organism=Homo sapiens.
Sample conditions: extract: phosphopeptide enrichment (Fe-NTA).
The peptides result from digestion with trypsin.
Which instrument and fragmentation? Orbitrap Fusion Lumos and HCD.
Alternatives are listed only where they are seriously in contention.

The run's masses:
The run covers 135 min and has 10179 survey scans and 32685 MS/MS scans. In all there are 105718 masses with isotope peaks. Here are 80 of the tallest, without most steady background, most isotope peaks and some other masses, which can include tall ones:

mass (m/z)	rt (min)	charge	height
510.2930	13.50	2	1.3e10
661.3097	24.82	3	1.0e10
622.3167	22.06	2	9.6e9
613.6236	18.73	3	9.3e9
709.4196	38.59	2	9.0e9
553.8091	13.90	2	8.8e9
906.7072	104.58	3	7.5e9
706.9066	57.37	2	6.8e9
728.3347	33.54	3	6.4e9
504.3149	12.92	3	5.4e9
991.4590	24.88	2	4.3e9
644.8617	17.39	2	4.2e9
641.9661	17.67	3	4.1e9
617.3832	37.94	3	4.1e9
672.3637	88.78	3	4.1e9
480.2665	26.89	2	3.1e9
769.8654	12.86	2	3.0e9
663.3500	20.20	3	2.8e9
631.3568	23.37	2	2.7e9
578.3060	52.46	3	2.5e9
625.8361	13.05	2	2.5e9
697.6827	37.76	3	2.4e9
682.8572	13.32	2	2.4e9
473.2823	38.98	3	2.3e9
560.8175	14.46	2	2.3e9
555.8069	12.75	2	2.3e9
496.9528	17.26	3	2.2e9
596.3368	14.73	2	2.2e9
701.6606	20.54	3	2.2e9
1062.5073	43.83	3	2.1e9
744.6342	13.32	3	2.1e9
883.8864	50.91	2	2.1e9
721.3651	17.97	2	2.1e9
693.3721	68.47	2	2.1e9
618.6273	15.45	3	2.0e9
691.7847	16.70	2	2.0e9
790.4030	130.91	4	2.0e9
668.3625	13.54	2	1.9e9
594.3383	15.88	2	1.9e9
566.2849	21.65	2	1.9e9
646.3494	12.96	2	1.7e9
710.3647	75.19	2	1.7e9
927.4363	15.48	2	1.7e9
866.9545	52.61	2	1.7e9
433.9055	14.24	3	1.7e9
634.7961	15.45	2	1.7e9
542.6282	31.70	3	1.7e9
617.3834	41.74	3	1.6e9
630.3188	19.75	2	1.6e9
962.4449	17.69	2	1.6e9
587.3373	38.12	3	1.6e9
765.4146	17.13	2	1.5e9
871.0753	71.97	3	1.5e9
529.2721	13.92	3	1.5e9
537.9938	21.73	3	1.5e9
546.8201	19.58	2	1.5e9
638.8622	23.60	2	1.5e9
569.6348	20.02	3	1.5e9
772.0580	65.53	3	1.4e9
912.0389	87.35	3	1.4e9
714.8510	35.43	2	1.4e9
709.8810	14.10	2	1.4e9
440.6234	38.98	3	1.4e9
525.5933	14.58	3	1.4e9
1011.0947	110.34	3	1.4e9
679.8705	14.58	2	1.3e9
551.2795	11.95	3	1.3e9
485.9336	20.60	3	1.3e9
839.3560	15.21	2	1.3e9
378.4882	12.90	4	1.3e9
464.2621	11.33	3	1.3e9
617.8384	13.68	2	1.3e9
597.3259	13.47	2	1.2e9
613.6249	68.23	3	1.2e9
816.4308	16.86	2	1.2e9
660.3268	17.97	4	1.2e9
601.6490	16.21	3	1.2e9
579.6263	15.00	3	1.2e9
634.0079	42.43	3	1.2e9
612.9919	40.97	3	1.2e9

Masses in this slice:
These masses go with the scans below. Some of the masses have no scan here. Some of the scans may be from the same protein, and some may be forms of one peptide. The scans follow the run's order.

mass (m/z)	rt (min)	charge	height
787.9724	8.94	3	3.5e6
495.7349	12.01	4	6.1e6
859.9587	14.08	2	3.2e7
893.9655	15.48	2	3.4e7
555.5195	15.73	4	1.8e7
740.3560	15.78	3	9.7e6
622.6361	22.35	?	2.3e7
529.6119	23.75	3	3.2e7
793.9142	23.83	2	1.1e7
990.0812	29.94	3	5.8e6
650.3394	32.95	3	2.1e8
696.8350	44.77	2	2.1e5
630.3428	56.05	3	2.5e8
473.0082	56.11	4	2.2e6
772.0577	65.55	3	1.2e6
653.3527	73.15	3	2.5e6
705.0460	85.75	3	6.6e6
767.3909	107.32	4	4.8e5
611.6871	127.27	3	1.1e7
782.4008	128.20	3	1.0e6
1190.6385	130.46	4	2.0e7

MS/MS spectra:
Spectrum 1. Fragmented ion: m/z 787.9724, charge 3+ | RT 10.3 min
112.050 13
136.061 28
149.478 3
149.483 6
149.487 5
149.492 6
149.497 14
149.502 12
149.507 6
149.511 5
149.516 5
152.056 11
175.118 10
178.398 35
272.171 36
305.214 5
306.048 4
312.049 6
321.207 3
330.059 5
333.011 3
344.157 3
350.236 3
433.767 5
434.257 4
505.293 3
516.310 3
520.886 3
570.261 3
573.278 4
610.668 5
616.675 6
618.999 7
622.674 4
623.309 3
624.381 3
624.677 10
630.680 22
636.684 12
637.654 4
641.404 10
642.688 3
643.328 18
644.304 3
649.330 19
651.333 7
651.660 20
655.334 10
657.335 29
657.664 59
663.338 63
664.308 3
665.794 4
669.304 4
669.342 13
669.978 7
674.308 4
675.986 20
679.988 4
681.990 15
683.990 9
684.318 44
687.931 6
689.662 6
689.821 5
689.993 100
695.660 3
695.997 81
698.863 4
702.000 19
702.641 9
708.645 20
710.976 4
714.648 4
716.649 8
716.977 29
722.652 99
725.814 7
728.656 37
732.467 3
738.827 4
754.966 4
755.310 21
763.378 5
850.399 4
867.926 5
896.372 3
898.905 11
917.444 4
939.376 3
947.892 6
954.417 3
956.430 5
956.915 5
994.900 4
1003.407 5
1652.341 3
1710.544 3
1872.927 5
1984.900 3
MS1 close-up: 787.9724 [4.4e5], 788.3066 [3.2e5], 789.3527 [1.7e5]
Top candidate: no peptide assigned

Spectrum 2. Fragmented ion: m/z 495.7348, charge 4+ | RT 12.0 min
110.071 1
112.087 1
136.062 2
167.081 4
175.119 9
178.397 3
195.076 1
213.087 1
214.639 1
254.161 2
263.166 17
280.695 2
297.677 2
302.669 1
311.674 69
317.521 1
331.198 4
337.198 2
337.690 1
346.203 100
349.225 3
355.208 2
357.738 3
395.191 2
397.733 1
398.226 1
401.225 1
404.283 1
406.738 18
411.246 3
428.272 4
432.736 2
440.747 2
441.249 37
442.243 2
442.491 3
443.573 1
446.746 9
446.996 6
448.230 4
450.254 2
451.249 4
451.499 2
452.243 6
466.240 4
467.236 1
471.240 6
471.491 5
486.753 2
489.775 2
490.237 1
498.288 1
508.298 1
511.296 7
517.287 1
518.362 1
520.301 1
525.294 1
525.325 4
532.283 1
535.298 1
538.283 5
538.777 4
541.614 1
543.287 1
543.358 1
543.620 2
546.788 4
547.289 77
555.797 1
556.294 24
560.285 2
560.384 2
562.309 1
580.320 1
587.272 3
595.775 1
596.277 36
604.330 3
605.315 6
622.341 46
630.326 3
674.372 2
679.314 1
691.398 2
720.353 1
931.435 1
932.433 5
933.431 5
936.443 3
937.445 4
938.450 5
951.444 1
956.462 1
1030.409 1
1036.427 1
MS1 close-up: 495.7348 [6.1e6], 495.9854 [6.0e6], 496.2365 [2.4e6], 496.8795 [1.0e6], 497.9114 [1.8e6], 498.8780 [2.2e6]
Top candidate: [TMTpro]-VRHDS[Phospho]PDPS[Phospho]PPRR
Certainty: confident, 99%
From: BUD13 homolog (BUD13, Q9BRD0)
Interpreted peaks: 346.203 -> y6-98(2+), 547.289 -> b7-98(2+), 441.249 -> b5-98(2+), 596.277 -> b7(2+), 406.738 -> b4(2+), 263.166 -> y4(2+), 175.119 -> y1, 452.243 -> y8-98(2+), 471.240 -> prec-98(4+), 471.491 -> prec-98(4+)+i, 428.272 -> y3, 525.325 -> y4, 411.246 -> y3-17, 349.225 -> b3(2+), 587.272 -> b7-18(2+), 560.384 -> b2, 280.695 -> b2(2+), 691.398 -> y6-98, 489.775 -> b6-98(2+), 297.677 -> y5-98(2+), 395.191 -> y6(2+), 254.161 -> PR internal, 679.314 -> b9-98(2+), 110.071 -> imm(H), 490.237 -> b5(2+), 398.226 -> b4-17(2+), 404.283 -> b1, 397.733 -> b4-18(2+), 214.639 -> y3(2+), 508.298 -> y4-17, 213.087 -> PD internal, 112.087 -> imm(R-17), 543.358 -> b2-17

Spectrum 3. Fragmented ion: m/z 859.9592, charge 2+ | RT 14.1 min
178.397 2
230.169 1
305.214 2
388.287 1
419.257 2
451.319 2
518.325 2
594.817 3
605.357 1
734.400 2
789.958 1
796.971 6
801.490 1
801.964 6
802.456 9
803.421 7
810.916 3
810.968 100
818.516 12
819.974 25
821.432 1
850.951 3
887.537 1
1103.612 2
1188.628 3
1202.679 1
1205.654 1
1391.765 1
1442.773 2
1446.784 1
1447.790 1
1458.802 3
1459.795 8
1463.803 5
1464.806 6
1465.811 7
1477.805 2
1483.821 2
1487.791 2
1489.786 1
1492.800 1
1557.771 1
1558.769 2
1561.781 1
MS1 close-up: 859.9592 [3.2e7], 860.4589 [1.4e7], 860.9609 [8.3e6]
Top candidate: [TMTpro]-NVSES[Phospho]PNRK[TMTpro]
Certainty: confident, 99%
From: Peptidyl-prolyl cis-trans isomerase G (PPIG, Q13427)
Interpreted peaks: 810.968 -> prec-98(2+), 818.516 -> y4, 803.421 -> b5-98, 850.951 -> prec-18(2+), 419.257 -> b1, 1103.612 -> y7-98, 518.325 -> b2, 305.214 -> cleaved tag, 734.400 -> b4, 451.319 -> y1, 1202.679 -> y8-98, 887.537 -> y5-98, 605.357 -> b3, 801.490 -> y4-17

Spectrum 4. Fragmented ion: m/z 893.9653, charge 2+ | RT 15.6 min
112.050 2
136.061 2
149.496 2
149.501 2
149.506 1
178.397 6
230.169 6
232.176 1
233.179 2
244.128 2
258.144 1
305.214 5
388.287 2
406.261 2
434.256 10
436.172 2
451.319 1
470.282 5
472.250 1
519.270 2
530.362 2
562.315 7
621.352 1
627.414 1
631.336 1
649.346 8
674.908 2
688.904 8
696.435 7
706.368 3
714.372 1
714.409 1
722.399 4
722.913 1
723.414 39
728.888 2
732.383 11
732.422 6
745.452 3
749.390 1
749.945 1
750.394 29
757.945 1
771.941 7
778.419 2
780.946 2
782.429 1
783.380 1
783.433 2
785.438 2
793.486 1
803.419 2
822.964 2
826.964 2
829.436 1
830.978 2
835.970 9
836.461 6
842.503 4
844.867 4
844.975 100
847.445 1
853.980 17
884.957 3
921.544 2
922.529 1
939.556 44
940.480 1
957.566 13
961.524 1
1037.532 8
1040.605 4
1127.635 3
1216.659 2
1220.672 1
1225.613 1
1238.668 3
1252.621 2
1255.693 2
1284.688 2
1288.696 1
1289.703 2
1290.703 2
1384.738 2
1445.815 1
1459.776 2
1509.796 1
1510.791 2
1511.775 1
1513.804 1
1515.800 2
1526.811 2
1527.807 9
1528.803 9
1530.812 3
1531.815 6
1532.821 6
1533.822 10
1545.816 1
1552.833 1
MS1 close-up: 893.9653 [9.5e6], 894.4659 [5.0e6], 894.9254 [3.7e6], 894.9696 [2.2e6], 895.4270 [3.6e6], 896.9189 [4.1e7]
Top candidate: [TMTpro]-EQSTPPK[TMTpro]S[Phospho]PQ
Certainty: confident, 99%
From: La-related protein 4B (LARP4B, Q92615)
Interpreted peaks: 844.975 -> prec-98(2+), 939.556 -> y6-98, 723.414 -> b8-98(2+), 750.394 -> b4, 732.383 -> b4-18, 434.256 -> b1, 1037.532 -> y6, 688.904 -> b7(2+), 649.346 -> b3, 771.941 -> b9-98(2+), 562.315 -> b2, 305.214 -> cleaved tag, 470.282 -> y6-98(2+), 842.503 -> y5-98, 722.399 -> a4, 1040.605 -> y7-98, 745.452 -> y4-98, 884.957 -> prec-18(2+), 1127.635 -> y8-98, 530.362 -> PK[TMTpro] internal, 244.128 -> y2, 1255.693 -> y9-98, 406.261 -> a1, 519.270 -> y6(2+), 829.436 -> b5-18, 627.414 -> PPK[TMTpro] internal, 847.445 -> b5, 631.336 -> b3-18, 621.352 -> a3, 1445.815 -> b8-98, 1225.613 -> y8, 940.480 -> y5

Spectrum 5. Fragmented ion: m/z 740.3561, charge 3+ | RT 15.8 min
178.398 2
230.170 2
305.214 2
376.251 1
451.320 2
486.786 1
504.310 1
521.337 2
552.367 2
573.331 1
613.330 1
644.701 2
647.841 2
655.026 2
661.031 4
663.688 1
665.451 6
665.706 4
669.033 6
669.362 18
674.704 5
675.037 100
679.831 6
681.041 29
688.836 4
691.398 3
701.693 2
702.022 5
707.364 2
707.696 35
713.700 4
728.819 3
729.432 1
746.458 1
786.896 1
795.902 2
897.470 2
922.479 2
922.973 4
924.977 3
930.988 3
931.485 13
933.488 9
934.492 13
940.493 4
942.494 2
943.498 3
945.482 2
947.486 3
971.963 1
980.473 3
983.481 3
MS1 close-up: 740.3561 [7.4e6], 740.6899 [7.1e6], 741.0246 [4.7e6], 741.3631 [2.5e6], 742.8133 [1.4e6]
Top candidate: [TMTpro]-AQS[Phospho]RS[Phospho]REC[Carbamidomethyl]DITK[TMTpro]
Certainty: confident, 99%
From: Peptidyl-prolyl cis-trans isomerase G (PPIG, Q13427)
Interpreted peaks: 707.696 -> prec-98(3+), 665.451 -> y3, 728.819 -> b9-98(2+), 647.841 -> y8-98(2+), 451.320 -> y1, 552.367 -> y2, 305.214 -> cleaved tag, 504.310 -> b2, 729.432 -> b4-98, 613.330 -> y7(2+), 573.331 -> b3-98, 376.251 -> b1

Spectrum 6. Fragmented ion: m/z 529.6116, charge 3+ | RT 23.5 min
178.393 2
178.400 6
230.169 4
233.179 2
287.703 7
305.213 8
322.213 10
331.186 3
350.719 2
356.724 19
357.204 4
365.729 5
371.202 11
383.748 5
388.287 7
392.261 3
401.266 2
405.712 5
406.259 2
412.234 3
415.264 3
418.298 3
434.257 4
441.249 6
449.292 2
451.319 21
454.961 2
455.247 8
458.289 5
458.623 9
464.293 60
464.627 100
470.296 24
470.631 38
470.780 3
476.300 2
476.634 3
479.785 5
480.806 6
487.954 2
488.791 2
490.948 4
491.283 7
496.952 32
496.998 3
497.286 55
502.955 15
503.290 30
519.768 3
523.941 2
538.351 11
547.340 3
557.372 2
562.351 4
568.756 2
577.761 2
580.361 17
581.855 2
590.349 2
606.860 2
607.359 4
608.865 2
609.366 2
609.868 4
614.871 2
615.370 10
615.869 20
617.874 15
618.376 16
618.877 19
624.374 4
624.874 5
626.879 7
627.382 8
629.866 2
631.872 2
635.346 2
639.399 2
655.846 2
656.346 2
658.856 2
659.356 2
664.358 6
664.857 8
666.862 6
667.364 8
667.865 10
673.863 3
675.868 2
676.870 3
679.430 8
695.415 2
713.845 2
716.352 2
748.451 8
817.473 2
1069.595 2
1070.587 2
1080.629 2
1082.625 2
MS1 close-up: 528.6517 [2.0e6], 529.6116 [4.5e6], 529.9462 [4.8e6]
Top candidate: [TMTpro]-IRS[Phospho]S[Phospho]VEK[TMTpro]
Certainty: confident, 99%
From: Peptidyl-prolyl cis-trans isomerase G (PPIG, Q13427)
Interpreted peaks: 497.286 -> prec-98(3+)+i, 496.952 -> prec-98(3+), 451.319 -> y1, 580.361 -> y2, 371.202 -> b3(2+), 322.213 -> b3-98(2+), 679.430 -> y3, 748.451 -> y4-98, 455.247 -> b5-98(2+), 305.213 -> cleaved tag, 287.703 -> b2(2+), 405.712 -> b4-98(2+), 562.351 -> y2-18, 418.298 -> b1, 519.768 -> b6-98(2+), 568.756 -> b6(2+), 557.372 -> b2-17

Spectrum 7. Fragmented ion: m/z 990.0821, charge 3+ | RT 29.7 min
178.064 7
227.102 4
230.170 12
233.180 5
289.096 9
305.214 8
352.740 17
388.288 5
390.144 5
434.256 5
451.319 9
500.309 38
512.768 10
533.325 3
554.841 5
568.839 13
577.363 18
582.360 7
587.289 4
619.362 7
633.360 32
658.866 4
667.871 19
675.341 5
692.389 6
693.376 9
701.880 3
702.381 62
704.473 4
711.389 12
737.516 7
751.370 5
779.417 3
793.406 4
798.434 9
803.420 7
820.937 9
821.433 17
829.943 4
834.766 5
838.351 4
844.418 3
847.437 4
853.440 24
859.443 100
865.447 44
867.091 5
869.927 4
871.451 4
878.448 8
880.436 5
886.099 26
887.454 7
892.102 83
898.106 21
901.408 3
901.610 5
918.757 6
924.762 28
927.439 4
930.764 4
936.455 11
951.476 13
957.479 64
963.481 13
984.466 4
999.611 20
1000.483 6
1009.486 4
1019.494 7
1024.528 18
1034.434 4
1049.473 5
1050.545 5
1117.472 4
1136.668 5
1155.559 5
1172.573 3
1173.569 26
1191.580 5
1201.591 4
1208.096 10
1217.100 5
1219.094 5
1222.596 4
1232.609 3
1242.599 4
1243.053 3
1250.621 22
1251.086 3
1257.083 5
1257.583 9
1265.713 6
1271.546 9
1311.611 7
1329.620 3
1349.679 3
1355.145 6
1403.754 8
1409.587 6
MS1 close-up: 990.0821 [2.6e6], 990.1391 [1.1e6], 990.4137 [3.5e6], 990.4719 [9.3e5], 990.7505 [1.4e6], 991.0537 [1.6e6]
Top candidate: [TMTpro]-K[TMTpro]FDHES[Phospho]S[Phospho]PGT[Phospho]DEDK[TMTpro]S[Phospho]G
Certainty: confident, 99%
From: Peptidyl-prolyl cis-trans isomerase G (PPIG, Q13427)
Interpreted peaks: 500.309 -> b3(2+), 633.360 -> b5(2+), 999.611 -> b3, 667.871 -> b6-98(2+), 577.363 -> y3-98, 821.433 -> y5-98, 568.839 -> b4(2+), 936.455 -> y6-98, 1271.546 -> y9-98, 305.214 -> cleaved tag, 737.516 -> b1, 1265.713 -> b5, 692.389 -> y4-98, 1136.668 -> b4, 751.370 -> b7-98(2+), 675.341 -> y3, 1034.434 -> y6, 1117.472 -> y7-98

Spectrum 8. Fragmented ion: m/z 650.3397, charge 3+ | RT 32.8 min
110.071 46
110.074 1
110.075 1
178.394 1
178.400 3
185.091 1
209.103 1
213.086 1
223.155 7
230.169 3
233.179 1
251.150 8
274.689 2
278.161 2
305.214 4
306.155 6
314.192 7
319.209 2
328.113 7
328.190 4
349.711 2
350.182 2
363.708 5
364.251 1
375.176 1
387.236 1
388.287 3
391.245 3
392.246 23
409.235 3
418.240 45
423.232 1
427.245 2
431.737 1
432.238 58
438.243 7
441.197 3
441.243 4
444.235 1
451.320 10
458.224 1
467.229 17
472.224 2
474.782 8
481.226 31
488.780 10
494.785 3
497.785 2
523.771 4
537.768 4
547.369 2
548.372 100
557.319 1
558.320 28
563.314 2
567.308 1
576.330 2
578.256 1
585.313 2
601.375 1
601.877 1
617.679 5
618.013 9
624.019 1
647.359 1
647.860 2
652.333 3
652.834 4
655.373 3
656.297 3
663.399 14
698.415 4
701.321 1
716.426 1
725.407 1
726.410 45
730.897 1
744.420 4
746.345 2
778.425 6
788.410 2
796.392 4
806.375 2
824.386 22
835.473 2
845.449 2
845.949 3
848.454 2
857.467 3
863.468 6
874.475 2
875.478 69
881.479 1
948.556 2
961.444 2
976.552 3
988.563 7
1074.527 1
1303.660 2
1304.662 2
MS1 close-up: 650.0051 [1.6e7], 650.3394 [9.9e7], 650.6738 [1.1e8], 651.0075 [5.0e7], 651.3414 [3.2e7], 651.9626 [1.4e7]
Top candidate: [TMTpro]-SPS[Phospho]PAHLPDDPK[TMTpro]
Certainty: confident, 98%
From: La-related protein 4B (LARP4B, Q92615)
Interpreted peaks: 548.372 -> y2, 875.478 -> y5, 432.238 -> b6-98(2+), 110.071 -> imm(H), 726.410 -> b5-98, 481.226 -> b6(2+), 558.320 -> b3-98, 392.246 -> b1, 824.386 -> b5, 663.399 -> y3, 488.780 -> b7-98(2+), 451.320 -> y1, 618.013 -> prec-98(3+)+i, 251.150 -> HL internal, 328.113 -> PDD internal, 988.563 -> y6, 223.155 -> HL-28 internal, 438.243 -> y5(2+), 306.155 -> PAH internal, 863.468 -> b6-98, 778.425 -> y4, 617.679 -> prec-98(3+), 796.392 -> a5, 652.834 -> b10-98(2+)+i, 305.214 -> cleaved tag, 537.768 -> b7(2+), 857.467 -> y5-18, 656.297 -> b3, 976.552 -> b7-98, 652.333 -> b10-98(2+), 655.373 -> b4-98, 494.785 -> y6(2+), 441.197 -> LPDD internal, 1304.662 -> b10-98+i, 961.444 -> b6, 472.224 -> b6-18(2+), 647.860 -> y9(2+)+i, 1303.660 -> b10-98, 563.314 -> y7(2+), 806.375 -> b5-18, 274.689 -> y2(2+), 213.086 -> PD internal, 647.359 -> y9(2+), 185.091 -> PD-28 internal, 701.321 -> b10(2+), 209.103 -> AH internal, 364.251 -> a1, 1074.527 -> b7

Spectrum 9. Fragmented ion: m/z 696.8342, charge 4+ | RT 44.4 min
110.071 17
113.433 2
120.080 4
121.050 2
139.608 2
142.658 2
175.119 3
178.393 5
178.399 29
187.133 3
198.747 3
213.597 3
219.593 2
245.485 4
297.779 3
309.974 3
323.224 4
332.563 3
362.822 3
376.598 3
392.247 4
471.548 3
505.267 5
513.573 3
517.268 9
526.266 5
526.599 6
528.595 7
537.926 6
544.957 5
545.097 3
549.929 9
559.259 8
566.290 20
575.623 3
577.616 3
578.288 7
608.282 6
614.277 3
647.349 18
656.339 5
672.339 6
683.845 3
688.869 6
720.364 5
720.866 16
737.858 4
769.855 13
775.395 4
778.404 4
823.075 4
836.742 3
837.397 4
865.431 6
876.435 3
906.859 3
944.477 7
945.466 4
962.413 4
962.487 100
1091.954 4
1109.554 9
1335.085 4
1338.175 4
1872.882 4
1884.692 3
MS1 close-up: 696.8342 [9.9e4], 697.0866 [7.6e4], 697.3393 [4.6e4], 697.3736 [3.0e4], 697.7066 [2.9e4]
Top candidate: none found

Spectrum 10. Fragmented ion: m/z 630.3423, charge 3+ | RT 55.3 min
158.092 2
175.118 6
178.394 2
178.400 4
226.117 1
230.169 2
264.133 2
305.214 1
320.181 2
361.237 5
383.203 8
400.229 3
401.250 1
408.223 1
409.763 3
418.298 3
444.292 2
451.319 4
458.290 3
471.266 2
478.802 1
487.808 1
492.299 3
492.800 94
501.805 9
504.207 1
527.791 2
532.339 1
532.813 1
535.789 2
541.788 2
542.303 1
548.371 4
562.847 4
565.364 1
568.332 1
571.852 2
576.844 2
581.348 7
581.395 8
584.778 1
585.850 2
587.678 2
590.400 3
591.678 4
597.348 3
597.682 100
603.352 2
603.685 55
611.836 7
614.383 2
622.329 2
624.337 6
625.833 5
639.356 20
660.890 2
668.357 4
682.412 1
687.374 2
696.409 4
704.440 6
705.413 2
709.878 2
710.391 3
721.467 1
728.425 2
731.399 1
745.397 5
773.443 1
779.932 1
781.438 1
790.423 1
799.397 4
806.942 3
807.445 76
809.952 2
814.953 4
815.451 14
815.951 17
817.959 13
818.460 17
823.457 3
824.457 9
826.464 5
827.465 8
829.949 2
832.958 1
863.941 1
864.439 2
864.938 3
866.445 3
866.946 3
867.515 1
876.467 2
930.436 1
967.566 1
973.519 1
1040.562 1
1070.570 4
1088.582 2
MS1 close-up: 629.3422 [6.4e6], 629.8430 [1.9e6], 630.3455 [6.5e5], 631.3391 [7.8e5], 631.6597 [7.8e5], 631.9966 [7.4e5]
Top candidate: [TMTpro]-LFRPPS[Phospho]PAPAAPGAR
Certainty: confident, 99%
From: Threonylcarbamoyl-AMP synthase (YRDC, Q86U90)
Interpreted peaks: 597.682 -> prec-98(3+), 492.800 -> b6-98(2+), 807.445 -> y9, 639.356 -> y7, 383.203 -> y4-17, 624.337 -> prec-18(3+), 175.118 -> y1, 704.440 -> b3-17, 361.237 -> b3(2+), 625.833 -> b8(2+), 745.397 -> b11(2+), 696.409 -> b11-98(2+), 1070.570 -> y12-98, 458.290 -> b5(2+), 409.763 -> b4(2+), 400.229 -> y4, 710.391 -> y8, 418.298 -> b1, 660.890 -> b10-98(2+), 576.844 -> b8-98(2+), 535.789 -> y12-98(2+), 622.329 -> y7-17, 471.266 -> y5, 876.467 -> y10-98, 541.788 -> b6(2+), 709.878 -> b10(2+), 687.374 -> y14-98(2+), 320.181 -> y7(2+), 158.092 -> y1-17, 565.364 -> b2, 401.250 -> b4-17(2+), 721.467 -> b3, 584.778 -> y12(2+), 305.214 -> cleaved tag, 226.117 -> APG internal, 542.303 -> y6, 773.443 -> b13-98(2+), 973.519 -> y11-98, 408.223 -> PAPAA internal, 790.423 -> y9-17

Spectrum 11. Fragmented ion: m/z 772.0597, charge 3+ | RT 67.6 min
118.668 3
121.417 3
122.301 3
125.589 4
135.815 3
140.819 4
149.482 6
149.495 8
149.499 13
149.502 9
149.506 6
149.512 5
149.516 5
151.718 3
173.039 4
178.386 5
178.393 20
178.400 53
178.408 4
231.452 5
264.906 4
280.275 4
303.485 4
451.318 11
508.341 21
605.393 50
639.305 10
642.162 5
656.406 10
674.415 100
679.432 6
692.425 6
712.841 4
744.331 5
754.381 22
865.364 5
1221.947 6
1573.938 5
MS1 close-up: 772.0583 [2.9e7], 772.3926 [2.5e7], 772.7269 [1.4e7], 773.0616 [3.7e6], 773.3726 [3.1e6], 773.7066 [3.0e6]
Top candidate: unidentified

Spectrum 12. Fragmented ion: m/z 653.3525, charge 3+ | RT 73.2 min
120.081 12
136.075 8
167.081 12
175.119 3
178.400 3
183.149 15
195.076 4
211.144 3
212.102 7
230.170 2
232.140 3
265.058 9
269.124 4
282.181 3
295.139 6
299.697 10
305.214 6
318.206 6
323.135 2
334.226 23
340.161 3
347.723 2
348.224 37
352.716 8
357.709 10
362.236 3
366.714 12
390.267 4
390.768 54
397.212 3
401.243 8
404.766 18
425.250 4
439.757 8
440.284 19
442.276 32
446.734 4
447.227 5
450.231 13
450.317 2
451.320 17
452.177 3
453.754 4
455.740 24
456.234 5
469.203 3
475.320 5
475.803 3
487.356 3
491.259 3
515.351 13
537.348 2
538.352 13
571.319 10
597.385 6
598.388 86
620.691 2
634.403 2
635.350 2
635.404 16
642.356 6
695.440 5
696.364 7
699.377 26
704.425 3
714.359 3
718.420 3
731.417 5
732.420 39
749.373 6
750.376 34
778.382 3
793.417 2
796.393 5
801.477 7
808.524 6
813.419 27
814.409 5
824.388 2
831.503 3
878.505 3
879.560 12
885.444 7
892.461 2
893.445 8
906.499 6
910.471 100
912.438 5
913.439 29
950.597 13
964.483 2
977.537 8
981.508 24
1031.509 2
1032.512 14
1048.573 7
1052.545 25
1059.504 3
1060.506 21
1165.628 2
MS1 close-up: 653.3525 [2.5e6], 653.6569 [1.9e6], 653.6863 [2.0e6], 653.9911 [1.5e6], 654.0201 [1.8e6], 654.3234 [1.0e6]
Top candidate: [TMTpro]-PLT[Phospho]PLAAPNGAEPLGR
Certainty: confident, 99%
From: Carbohydrate sulfotransferase 14 (CHST14, Q8NCH0)
Interpreted peaks: 910.471 -> y9, 598.388 -> b3-98, 442.276 -> y4, 813.419 -> y8, 699.377 -> y7, 1052.545 -> y11, 981.508 -> y10, 455.740 -> y9(2+), 183.149 -> PL-28 internal, 950.597 -> b7-98, 515.351 -> b2, 879.560 -> b6-98, 571.319 -> y5, 893.445 -> y9-17, 977.537 -> b6, 212.102 -> PN internal, 696.364 -> b3, 1048.573 -> b7, 642.356 -> y6, 808.524 -> b5-98, 906.499 -> b5, 305.214 -> cleaved tag, 447.227 -> y9-17(2+), 695.440 -> b4-98, 796.393 -> y8-17, 425.250 -> y4-17, 446.734 -> y9-18(2+), 269.124 -> PNG internal, 487.356 -> a2, 491.259 -> y10(2+), 211.144 -> PL internal, 282.181 -> PLA internal, 175.119 -> y1, 232.140 -> y2, 469.203 -> PNGAE internal, 878.505 -> a5, 340.161 -> APNG internal, 793.417 -> b4, 892.461 -> y9-18, 620.691 -> prec-98(3+), 1165.628 -> y12, 964.483 -> y10-17

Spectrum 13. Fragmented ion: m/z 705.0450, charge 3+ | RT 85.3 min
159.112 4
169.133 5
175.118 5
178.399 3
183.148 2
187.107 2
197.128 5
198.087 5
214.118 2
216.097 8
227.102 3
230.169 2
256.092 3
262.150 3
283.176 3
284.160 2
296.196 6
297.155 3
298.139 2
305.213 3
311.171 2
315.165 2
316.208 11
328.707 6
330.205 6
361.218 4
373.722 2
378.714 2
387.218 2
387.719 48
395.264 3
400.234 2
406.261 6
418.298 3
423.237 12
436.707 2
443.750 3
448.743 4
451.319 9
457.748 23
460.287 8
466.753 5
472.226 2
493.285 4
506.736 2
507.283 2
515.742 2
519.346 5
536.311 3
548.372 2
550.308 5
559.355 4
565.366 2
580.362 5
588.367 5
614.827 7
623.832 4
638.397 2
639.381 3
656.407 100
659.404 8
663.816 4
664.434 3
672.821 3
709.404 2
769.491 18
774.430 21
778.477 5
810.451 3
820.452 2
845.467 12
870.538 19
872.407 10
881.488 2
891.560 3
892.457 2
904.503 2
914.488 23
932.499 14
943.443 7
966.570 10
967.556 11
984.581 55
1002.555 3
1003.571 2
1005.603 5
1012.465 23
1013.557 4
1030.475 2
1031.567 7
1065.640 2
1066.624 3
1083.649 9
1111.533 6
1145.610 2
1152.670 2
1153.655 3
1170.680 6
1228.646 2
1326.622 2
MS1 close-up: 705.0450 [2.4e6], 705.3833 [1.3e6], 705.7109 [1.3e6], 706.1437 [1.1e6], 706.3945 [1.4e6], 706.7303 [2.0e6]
Top candidate: [TMTpro]-TLS[Phospho]ADASVNTLPVVVSR
Certainty: confident, 99%
From: La-related protein 4B (LARP4B, Q92615)
Interpreted peaks: 656.407 -> y6, 984.581 -> y9, 1012.465 -> b7-18, 774.430 -> b5-98, 870.538 -> y8, 769.491 -> y7, 932.499 -> b7-98, 845.467 -> b6-98, 967.556 -> y9-17, 872.407 -> b5, 966.570 -> y9-18, 1083.649 -> y10, 659.404 -> b4-98, 460.287 -> y4, 216.097 -> NT internal, 943.443 -> b6, 1031.567 -> b8-98, 1170.680 -> y11, 328.707 -> y6(2+), 406.261 -> b1, 1111.533 -> b8-18, 296.196 -> PVV internal, 197.128 -> PV internal, 198.087 -> NT-18 internal, 175.118 -> y1, 519.346 -> b2, 169.133 -> PV-28 internal, 588.367 -> b3-98, 559.355 -> y5, 361.218 -> y3, 159.112 -> SV-28 internal, 262.150 -> y2, 1066.624 -> y10-17, 639.381 -> y6-17, 1153.655 -> y11-17, 305.213 -> cleaved tag, 297.155 -> VNT-18 internal, 395.264 -> PVVV internal, 1030.475 -> b7, 1145.610 -> b9-98, 214.118 -> VN internal, 315.165 -> VNT internal, 187.107 -> SV internal, 1065.640 -> y10-18, 1152.670 -> y11-18, 638.397 -> y6-18, 1326.622 -> b10-18

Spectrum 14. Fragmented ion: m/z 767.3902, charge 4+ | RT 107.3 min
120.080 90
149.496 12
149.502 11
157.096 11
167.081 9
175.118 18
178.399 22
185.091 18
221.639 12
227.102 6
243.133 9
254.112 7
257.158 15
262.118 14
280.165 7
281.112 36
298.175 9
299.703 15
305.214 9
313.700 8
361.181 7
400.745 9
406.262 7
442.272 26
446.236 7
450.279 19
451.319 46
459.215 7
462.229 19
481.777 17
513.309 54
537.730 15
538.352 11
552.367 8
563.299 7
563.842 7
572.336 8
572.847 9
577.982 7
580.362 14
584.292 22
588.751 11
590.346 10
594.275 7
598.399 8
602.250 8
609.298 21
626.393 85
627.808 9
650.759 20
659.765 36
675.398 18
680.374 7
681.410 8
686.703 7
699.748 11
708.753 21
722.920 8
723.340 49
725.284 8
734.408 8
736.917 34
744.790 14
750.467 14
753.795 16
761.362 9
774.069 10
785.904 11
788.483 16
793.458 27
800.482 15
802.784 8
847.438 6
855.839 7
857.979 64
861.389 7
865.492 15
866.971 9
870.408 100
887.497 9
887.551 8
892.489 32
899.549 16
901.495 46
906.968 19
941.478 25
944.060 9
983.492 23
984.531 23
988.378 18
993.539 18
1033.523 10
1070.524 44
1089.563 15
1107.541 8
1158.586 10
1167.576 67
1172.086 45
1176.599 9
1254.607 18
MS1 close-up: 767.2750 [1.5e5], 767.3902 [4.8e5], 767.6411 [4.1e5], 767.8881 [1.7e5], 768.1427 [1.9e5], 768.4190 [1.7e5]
Top candidate: [TMTpro]-HAIPS[Phospho]AERGPGLLESPSIFNFTADR
Certainty: confident, 99%
From: La-related protein 4B (LARP4B, Q92615)
Interpreted peaks: 870.408 -> y7, 120.080 -> imm(F), 626.393 -> b3, 1167.576 -> y10, 857.979 -> b14-98(2+), 513.309 -> b2, 723.340 -> y6, 901.495 -> b15-98(2+), 1172.086 -> y22-98(2+), 1070.524 -> y9, 736.917 -> b12-98(2+), 793.458 -> b13-98(2+), 442.272 -> b1, 941.478 -> b15-18(2+), 983.492 -> y8, 584.292 -> y10(2+), 609.298 -> y5, 462.229 -> y4, 906.968 -> b14(2+), 175.118 -> y1, 993.539 -> b17-98(2+), 185.091 -> SP internal, 1254.607 -> y11, 257.158 -> b2(2+), 262.118 -> FN internal, 221.639 -> b1(2+), 157.096 -> SP-28 internal, 785.904 -> b12(2+), 1033.523 -> b17-18(2+), 305.214 -> cleaved tag, 167.081 -> SP-18 internal, 243.133 -> LE internal, 627.808 -> y11(2+), 298.175 -> PSI internal, 313.700 -> b3(2+), 598.399 -> a3, 280.165 -> PSI-18 internal, 361.181 -> y3, 680.374 -> b11-98(2+)

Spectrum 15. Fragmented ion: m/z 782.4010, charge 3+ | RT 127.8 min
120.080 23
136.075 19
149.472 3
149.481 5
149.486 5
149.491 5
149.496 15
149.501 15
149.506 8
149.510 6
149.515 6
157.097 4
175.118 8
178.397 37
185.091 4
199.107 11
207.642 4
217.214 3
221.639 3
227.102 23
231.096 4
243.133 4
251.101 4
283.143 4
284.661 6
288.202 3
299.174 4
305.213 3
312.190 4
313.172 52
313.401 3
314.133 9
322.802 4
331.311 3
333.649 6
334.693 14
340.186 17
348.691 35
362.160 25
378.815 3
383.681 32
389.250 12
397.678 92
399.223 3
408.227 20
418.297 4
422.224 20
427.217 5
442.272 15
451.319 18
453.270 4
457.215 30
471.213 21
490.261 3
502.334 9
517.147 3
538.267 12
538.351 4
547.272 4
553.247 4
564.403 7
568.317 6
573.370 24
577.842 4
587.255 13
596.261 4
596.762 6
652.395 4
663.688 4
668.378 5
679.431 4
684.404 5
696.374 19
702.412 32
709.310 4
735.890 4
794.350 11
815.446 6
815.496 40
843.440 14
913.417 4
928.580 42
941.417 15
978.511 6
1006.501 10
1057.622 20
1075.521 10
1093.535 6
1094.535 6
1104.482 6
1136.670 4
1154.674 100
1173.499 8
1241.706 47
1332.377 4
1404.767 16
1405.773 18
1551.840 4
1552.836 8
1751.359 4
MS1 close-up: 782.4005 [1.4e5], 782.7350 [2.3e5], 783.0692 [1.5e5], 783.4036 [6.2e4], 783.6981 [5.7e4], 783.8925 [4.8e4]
Top candidate: [TMTpro]-HGS[Phospho]GAFYSPELLEALTLR
Certainty: confident, 99%
From: Protein KTI12 homolog (KTI12, Q96EK9)
Interpreted peaks: 1154.674 -> y10, 397.678 -> b5(2+), 313.172 -> b4-98(2+), 1241.706 -> y11, 928.580 -> y8, 815.496 -> y7, 348.691 -> b5-98(2+), 702.412 -> y6, 362.160 -> b4(2+), 573.370 -> y5, 120.080 -> imm(F), 227.102 -> PE internal, 471.213 -> b6(2+), 1057.622 -> y9, 422.224 -> b6-98(2+), 136.075 -> imm(Y), 696.374 -> b5-98, 1405.773 -> y12+i, 340.186 -> PEL internal, 1404.767 -> y12, 442.272 -> b1, 941.417 -> b6, 843.440 -> b6-98, 587.255 -> b8-18(2+), 389.250 -> y3, 794.350 -> b5, 199.107 -> PE-28 internal, 1006.501 -> b7-98, 502.334 -> y4, 314.133 -> SPE internal, 175.118 -> y1, 1552.836 -> y13+i, 1173.499 -> b8-18, 284.661 -> b3-98(2+), 1104.482 -> b7, 333.649 -> b3(2+), 1094.535 -> b8-98+i, 568.317 -> b3-98, 1093.535 -> b8-98, 427.217 -> SPEL internal, 684.404 -> y6-18, 547.272 -> b8-98(2+), 1551.840 -> y13, 453.270 -> PELL internal, 1136.670 -> y10-18, 709.310 -> b10(2+), 243.133 -> EL internal, 913.417 -> b14-18(2+), 577.842 -> y10(2+), 185.091 -> SP internal, 251.101 -> YS internal, 596.261 -> b8(2+), 157.097 -> SP-28 internal, 305.213 -> cleaved tag, 221.639 -> b1(2+), 288.202 -> y2

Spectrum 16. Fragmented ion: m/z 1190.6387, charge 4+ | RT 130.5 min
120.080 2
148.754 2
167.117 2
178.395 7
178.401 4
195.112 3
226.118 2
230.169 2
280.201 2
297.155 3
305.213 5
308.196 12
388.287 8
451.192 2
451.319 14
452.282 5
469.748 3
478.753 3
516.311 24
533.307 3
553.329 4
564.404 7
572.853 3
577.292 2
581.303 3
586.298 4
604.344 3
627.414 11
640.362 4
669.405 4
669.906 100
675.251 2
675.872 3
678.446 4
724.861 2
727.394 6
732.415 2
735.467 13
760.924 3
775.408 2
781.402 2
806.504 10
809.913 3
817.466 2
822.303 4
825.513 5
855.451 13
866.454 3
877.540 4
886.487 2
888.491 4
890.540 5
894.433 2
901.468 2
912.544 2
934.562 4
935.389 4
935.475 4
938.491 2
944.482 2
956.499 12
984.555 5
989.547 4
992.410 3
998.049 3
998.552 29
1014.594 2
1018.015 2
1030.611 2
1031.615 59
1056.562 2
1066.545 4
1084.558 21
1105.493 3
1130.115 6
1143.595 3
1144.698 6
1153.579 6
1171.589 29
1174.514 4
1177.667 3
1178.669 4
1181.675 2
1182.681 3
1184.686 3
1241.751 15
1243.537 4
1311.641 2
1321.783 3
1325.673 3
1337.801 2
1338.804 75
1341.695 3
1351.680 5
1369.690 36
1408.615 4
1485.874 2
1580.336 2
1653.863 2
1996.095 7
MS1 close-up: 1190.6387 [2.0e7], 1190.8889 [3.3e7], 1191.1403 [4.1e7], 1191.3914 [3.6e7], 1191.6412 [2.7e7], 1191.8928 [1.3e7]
Top candidate: [TMTpro]-FTSSQTQSPTPPK[TMTpro]PPS[Phospho]PSFELGLSSFPPLPGAAGNLK[TMTpro]
Certainty: probable, 85%
From: La-related protein 4B (LARP4B, Q92615)
Interpreted peaks: 669.906 -> y11(2+), 1338.804 -> y11, 1031.615 -> y8, 1369.690 -> b10, 998.552 -> b13(2+), 1171.589 -> b8, 516.311 -> y8(2+), 1084.558 -> b7, 1241.751 -> y10, 451.319 -> y1, 855.451 -> b5, 735.467 -> y4, 308.196 -> PPL internal, 956.499 -> b6, 627.414 -> PPK[TMTpro] internal, 806.504 -> y5, 564.404 -> y2, 1996.095 -> b13, 1130.115 -> b16-98(2+), 1153.579 -> b8-18, 1144.698 -> y9, 727.394 -> b4, 305.213 -> cleaved tag, 1351.680 -> b10-18, 452.282 -> b1, 825.513 -> PTPPK[TMTpro] internal, 1066.545 -> b7-18, 640.362 -> b3, 678.446 -> y3, 877.540 -> y6, 934.562 -> y7, 989.547 -> b13-18(2+), 553.329 -> b2, 1341.695 -> a10, 195.112 -> PP internal, 1325.673 -> y23-17(2+), 533.307 -> PPLPGA internal, 572.853 -> y9(2+), 297.155 -> PGAA internal, 1143.595 -> a8, 1321.783 -> y11-17, 1014.594 -> y8-17, 1485.874 -> y12, 226.118 -> PGA internal, 1056.562 -> a7, 120.080 -> imm(F), 167.117 -> PP-28 internal, 938.491 -> b6-18

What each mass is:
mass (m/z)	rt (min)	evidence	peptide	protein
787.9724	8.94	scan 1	not assigned	-
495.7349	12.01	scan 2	[TMTpro]-VRHDS[Phospho]PDPS[Phospho]PPRR	BUD13
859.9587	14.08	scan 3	[TMTpro]-NVSES[Phospho]PNRK[TMTpro]	PPIG
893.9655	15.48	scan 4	[TMTpro]-EQSTPPK[TMTpro]S[Phospho]PQ	LARP4B
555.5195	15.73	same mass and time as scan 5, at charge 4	[TMTpro]-AQS[Phospho]RS[Phospho]REC[Carbamidomethyl]DITK[TMTpro]	PPIG
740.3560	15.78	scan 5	[TMTpro]-AQS[Phospho]RS[Phospho]REC[Carbamidomethyl]DITK[TMTpro]	PPIG
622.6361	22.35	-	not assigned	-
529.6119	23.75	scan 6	[TMTpro]-IRS[Phospho]S[Phospho]VEK[TMTpro]	PPIG
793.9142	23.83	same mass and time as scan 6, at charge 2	[TMTpro]-IRS[Phospho]S[Phospho]VEK[TMTpro]	PPIG
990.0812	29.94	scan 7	[TMTpro]-K[TMTpro]FDHES[Phospho]S[Phospho]PGT[Phospho]DEDK[TMTpro]S[Phospho]G	PPIG
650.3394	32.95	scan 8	[TMTpro]-SPS[Phospho]PAHLPDDPK[TMTpro]	LARP4B
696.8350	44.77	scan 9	not assigned	-
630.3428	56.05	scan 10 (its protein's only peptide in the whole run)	[TMTpro]-LFRPPS[Phospho]PAPAAPGAR	YRDC (rests on one peptide)
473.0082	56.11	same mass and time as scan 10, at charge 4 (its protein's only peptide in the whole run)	[TMTpro]-LFRPPS[Phospho]PAPAAPGAR	YRDC (rests on one peptide)
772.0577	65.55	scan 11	not assigned	-
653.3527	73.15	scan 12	[TMTpro]-PLT[Phospho]PLAAPNGAEPLGR	CHST14
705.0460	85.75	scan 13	[TMTpro]-TLS[Phospho]ADASVNTLPVVVSR	LARP4B
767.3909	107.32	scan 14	[TMTpro]-HAIPS[Phospho]AERGPGLLESPSIFNFTADR	LARP4B
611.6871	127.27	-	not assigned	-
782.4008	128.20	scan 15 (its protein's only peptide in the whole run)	[TMTpro]-HGS[Phospho]GAFYSPELLEALTLR	KTI12 (rests on one peptide)
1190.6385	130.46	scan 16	[TMTpro]-FTSSQTQSPTPPK[TMTpro]PPS[Phospho]PSFELGLSSFPPLPGAAGNLK[TMTpro]	LARP4B

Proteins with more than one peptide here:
- Scans 3, 5, 6 and 7: 4 peptides of Peptidyl-prolyl cis-trans isomerase G (PPIG, Q13427). These scans cover residues 411-419, 542-553, 714-720 and 739-754 of its 754 residues.
- Scans 4, 8, 13, 14 and 16: 5 peptides of La-related protein 4B (LARP4B, Q92615). These scans cover residues 420-444, 509-545, 566-582, 599-610 and 729-738 of its 738 residues.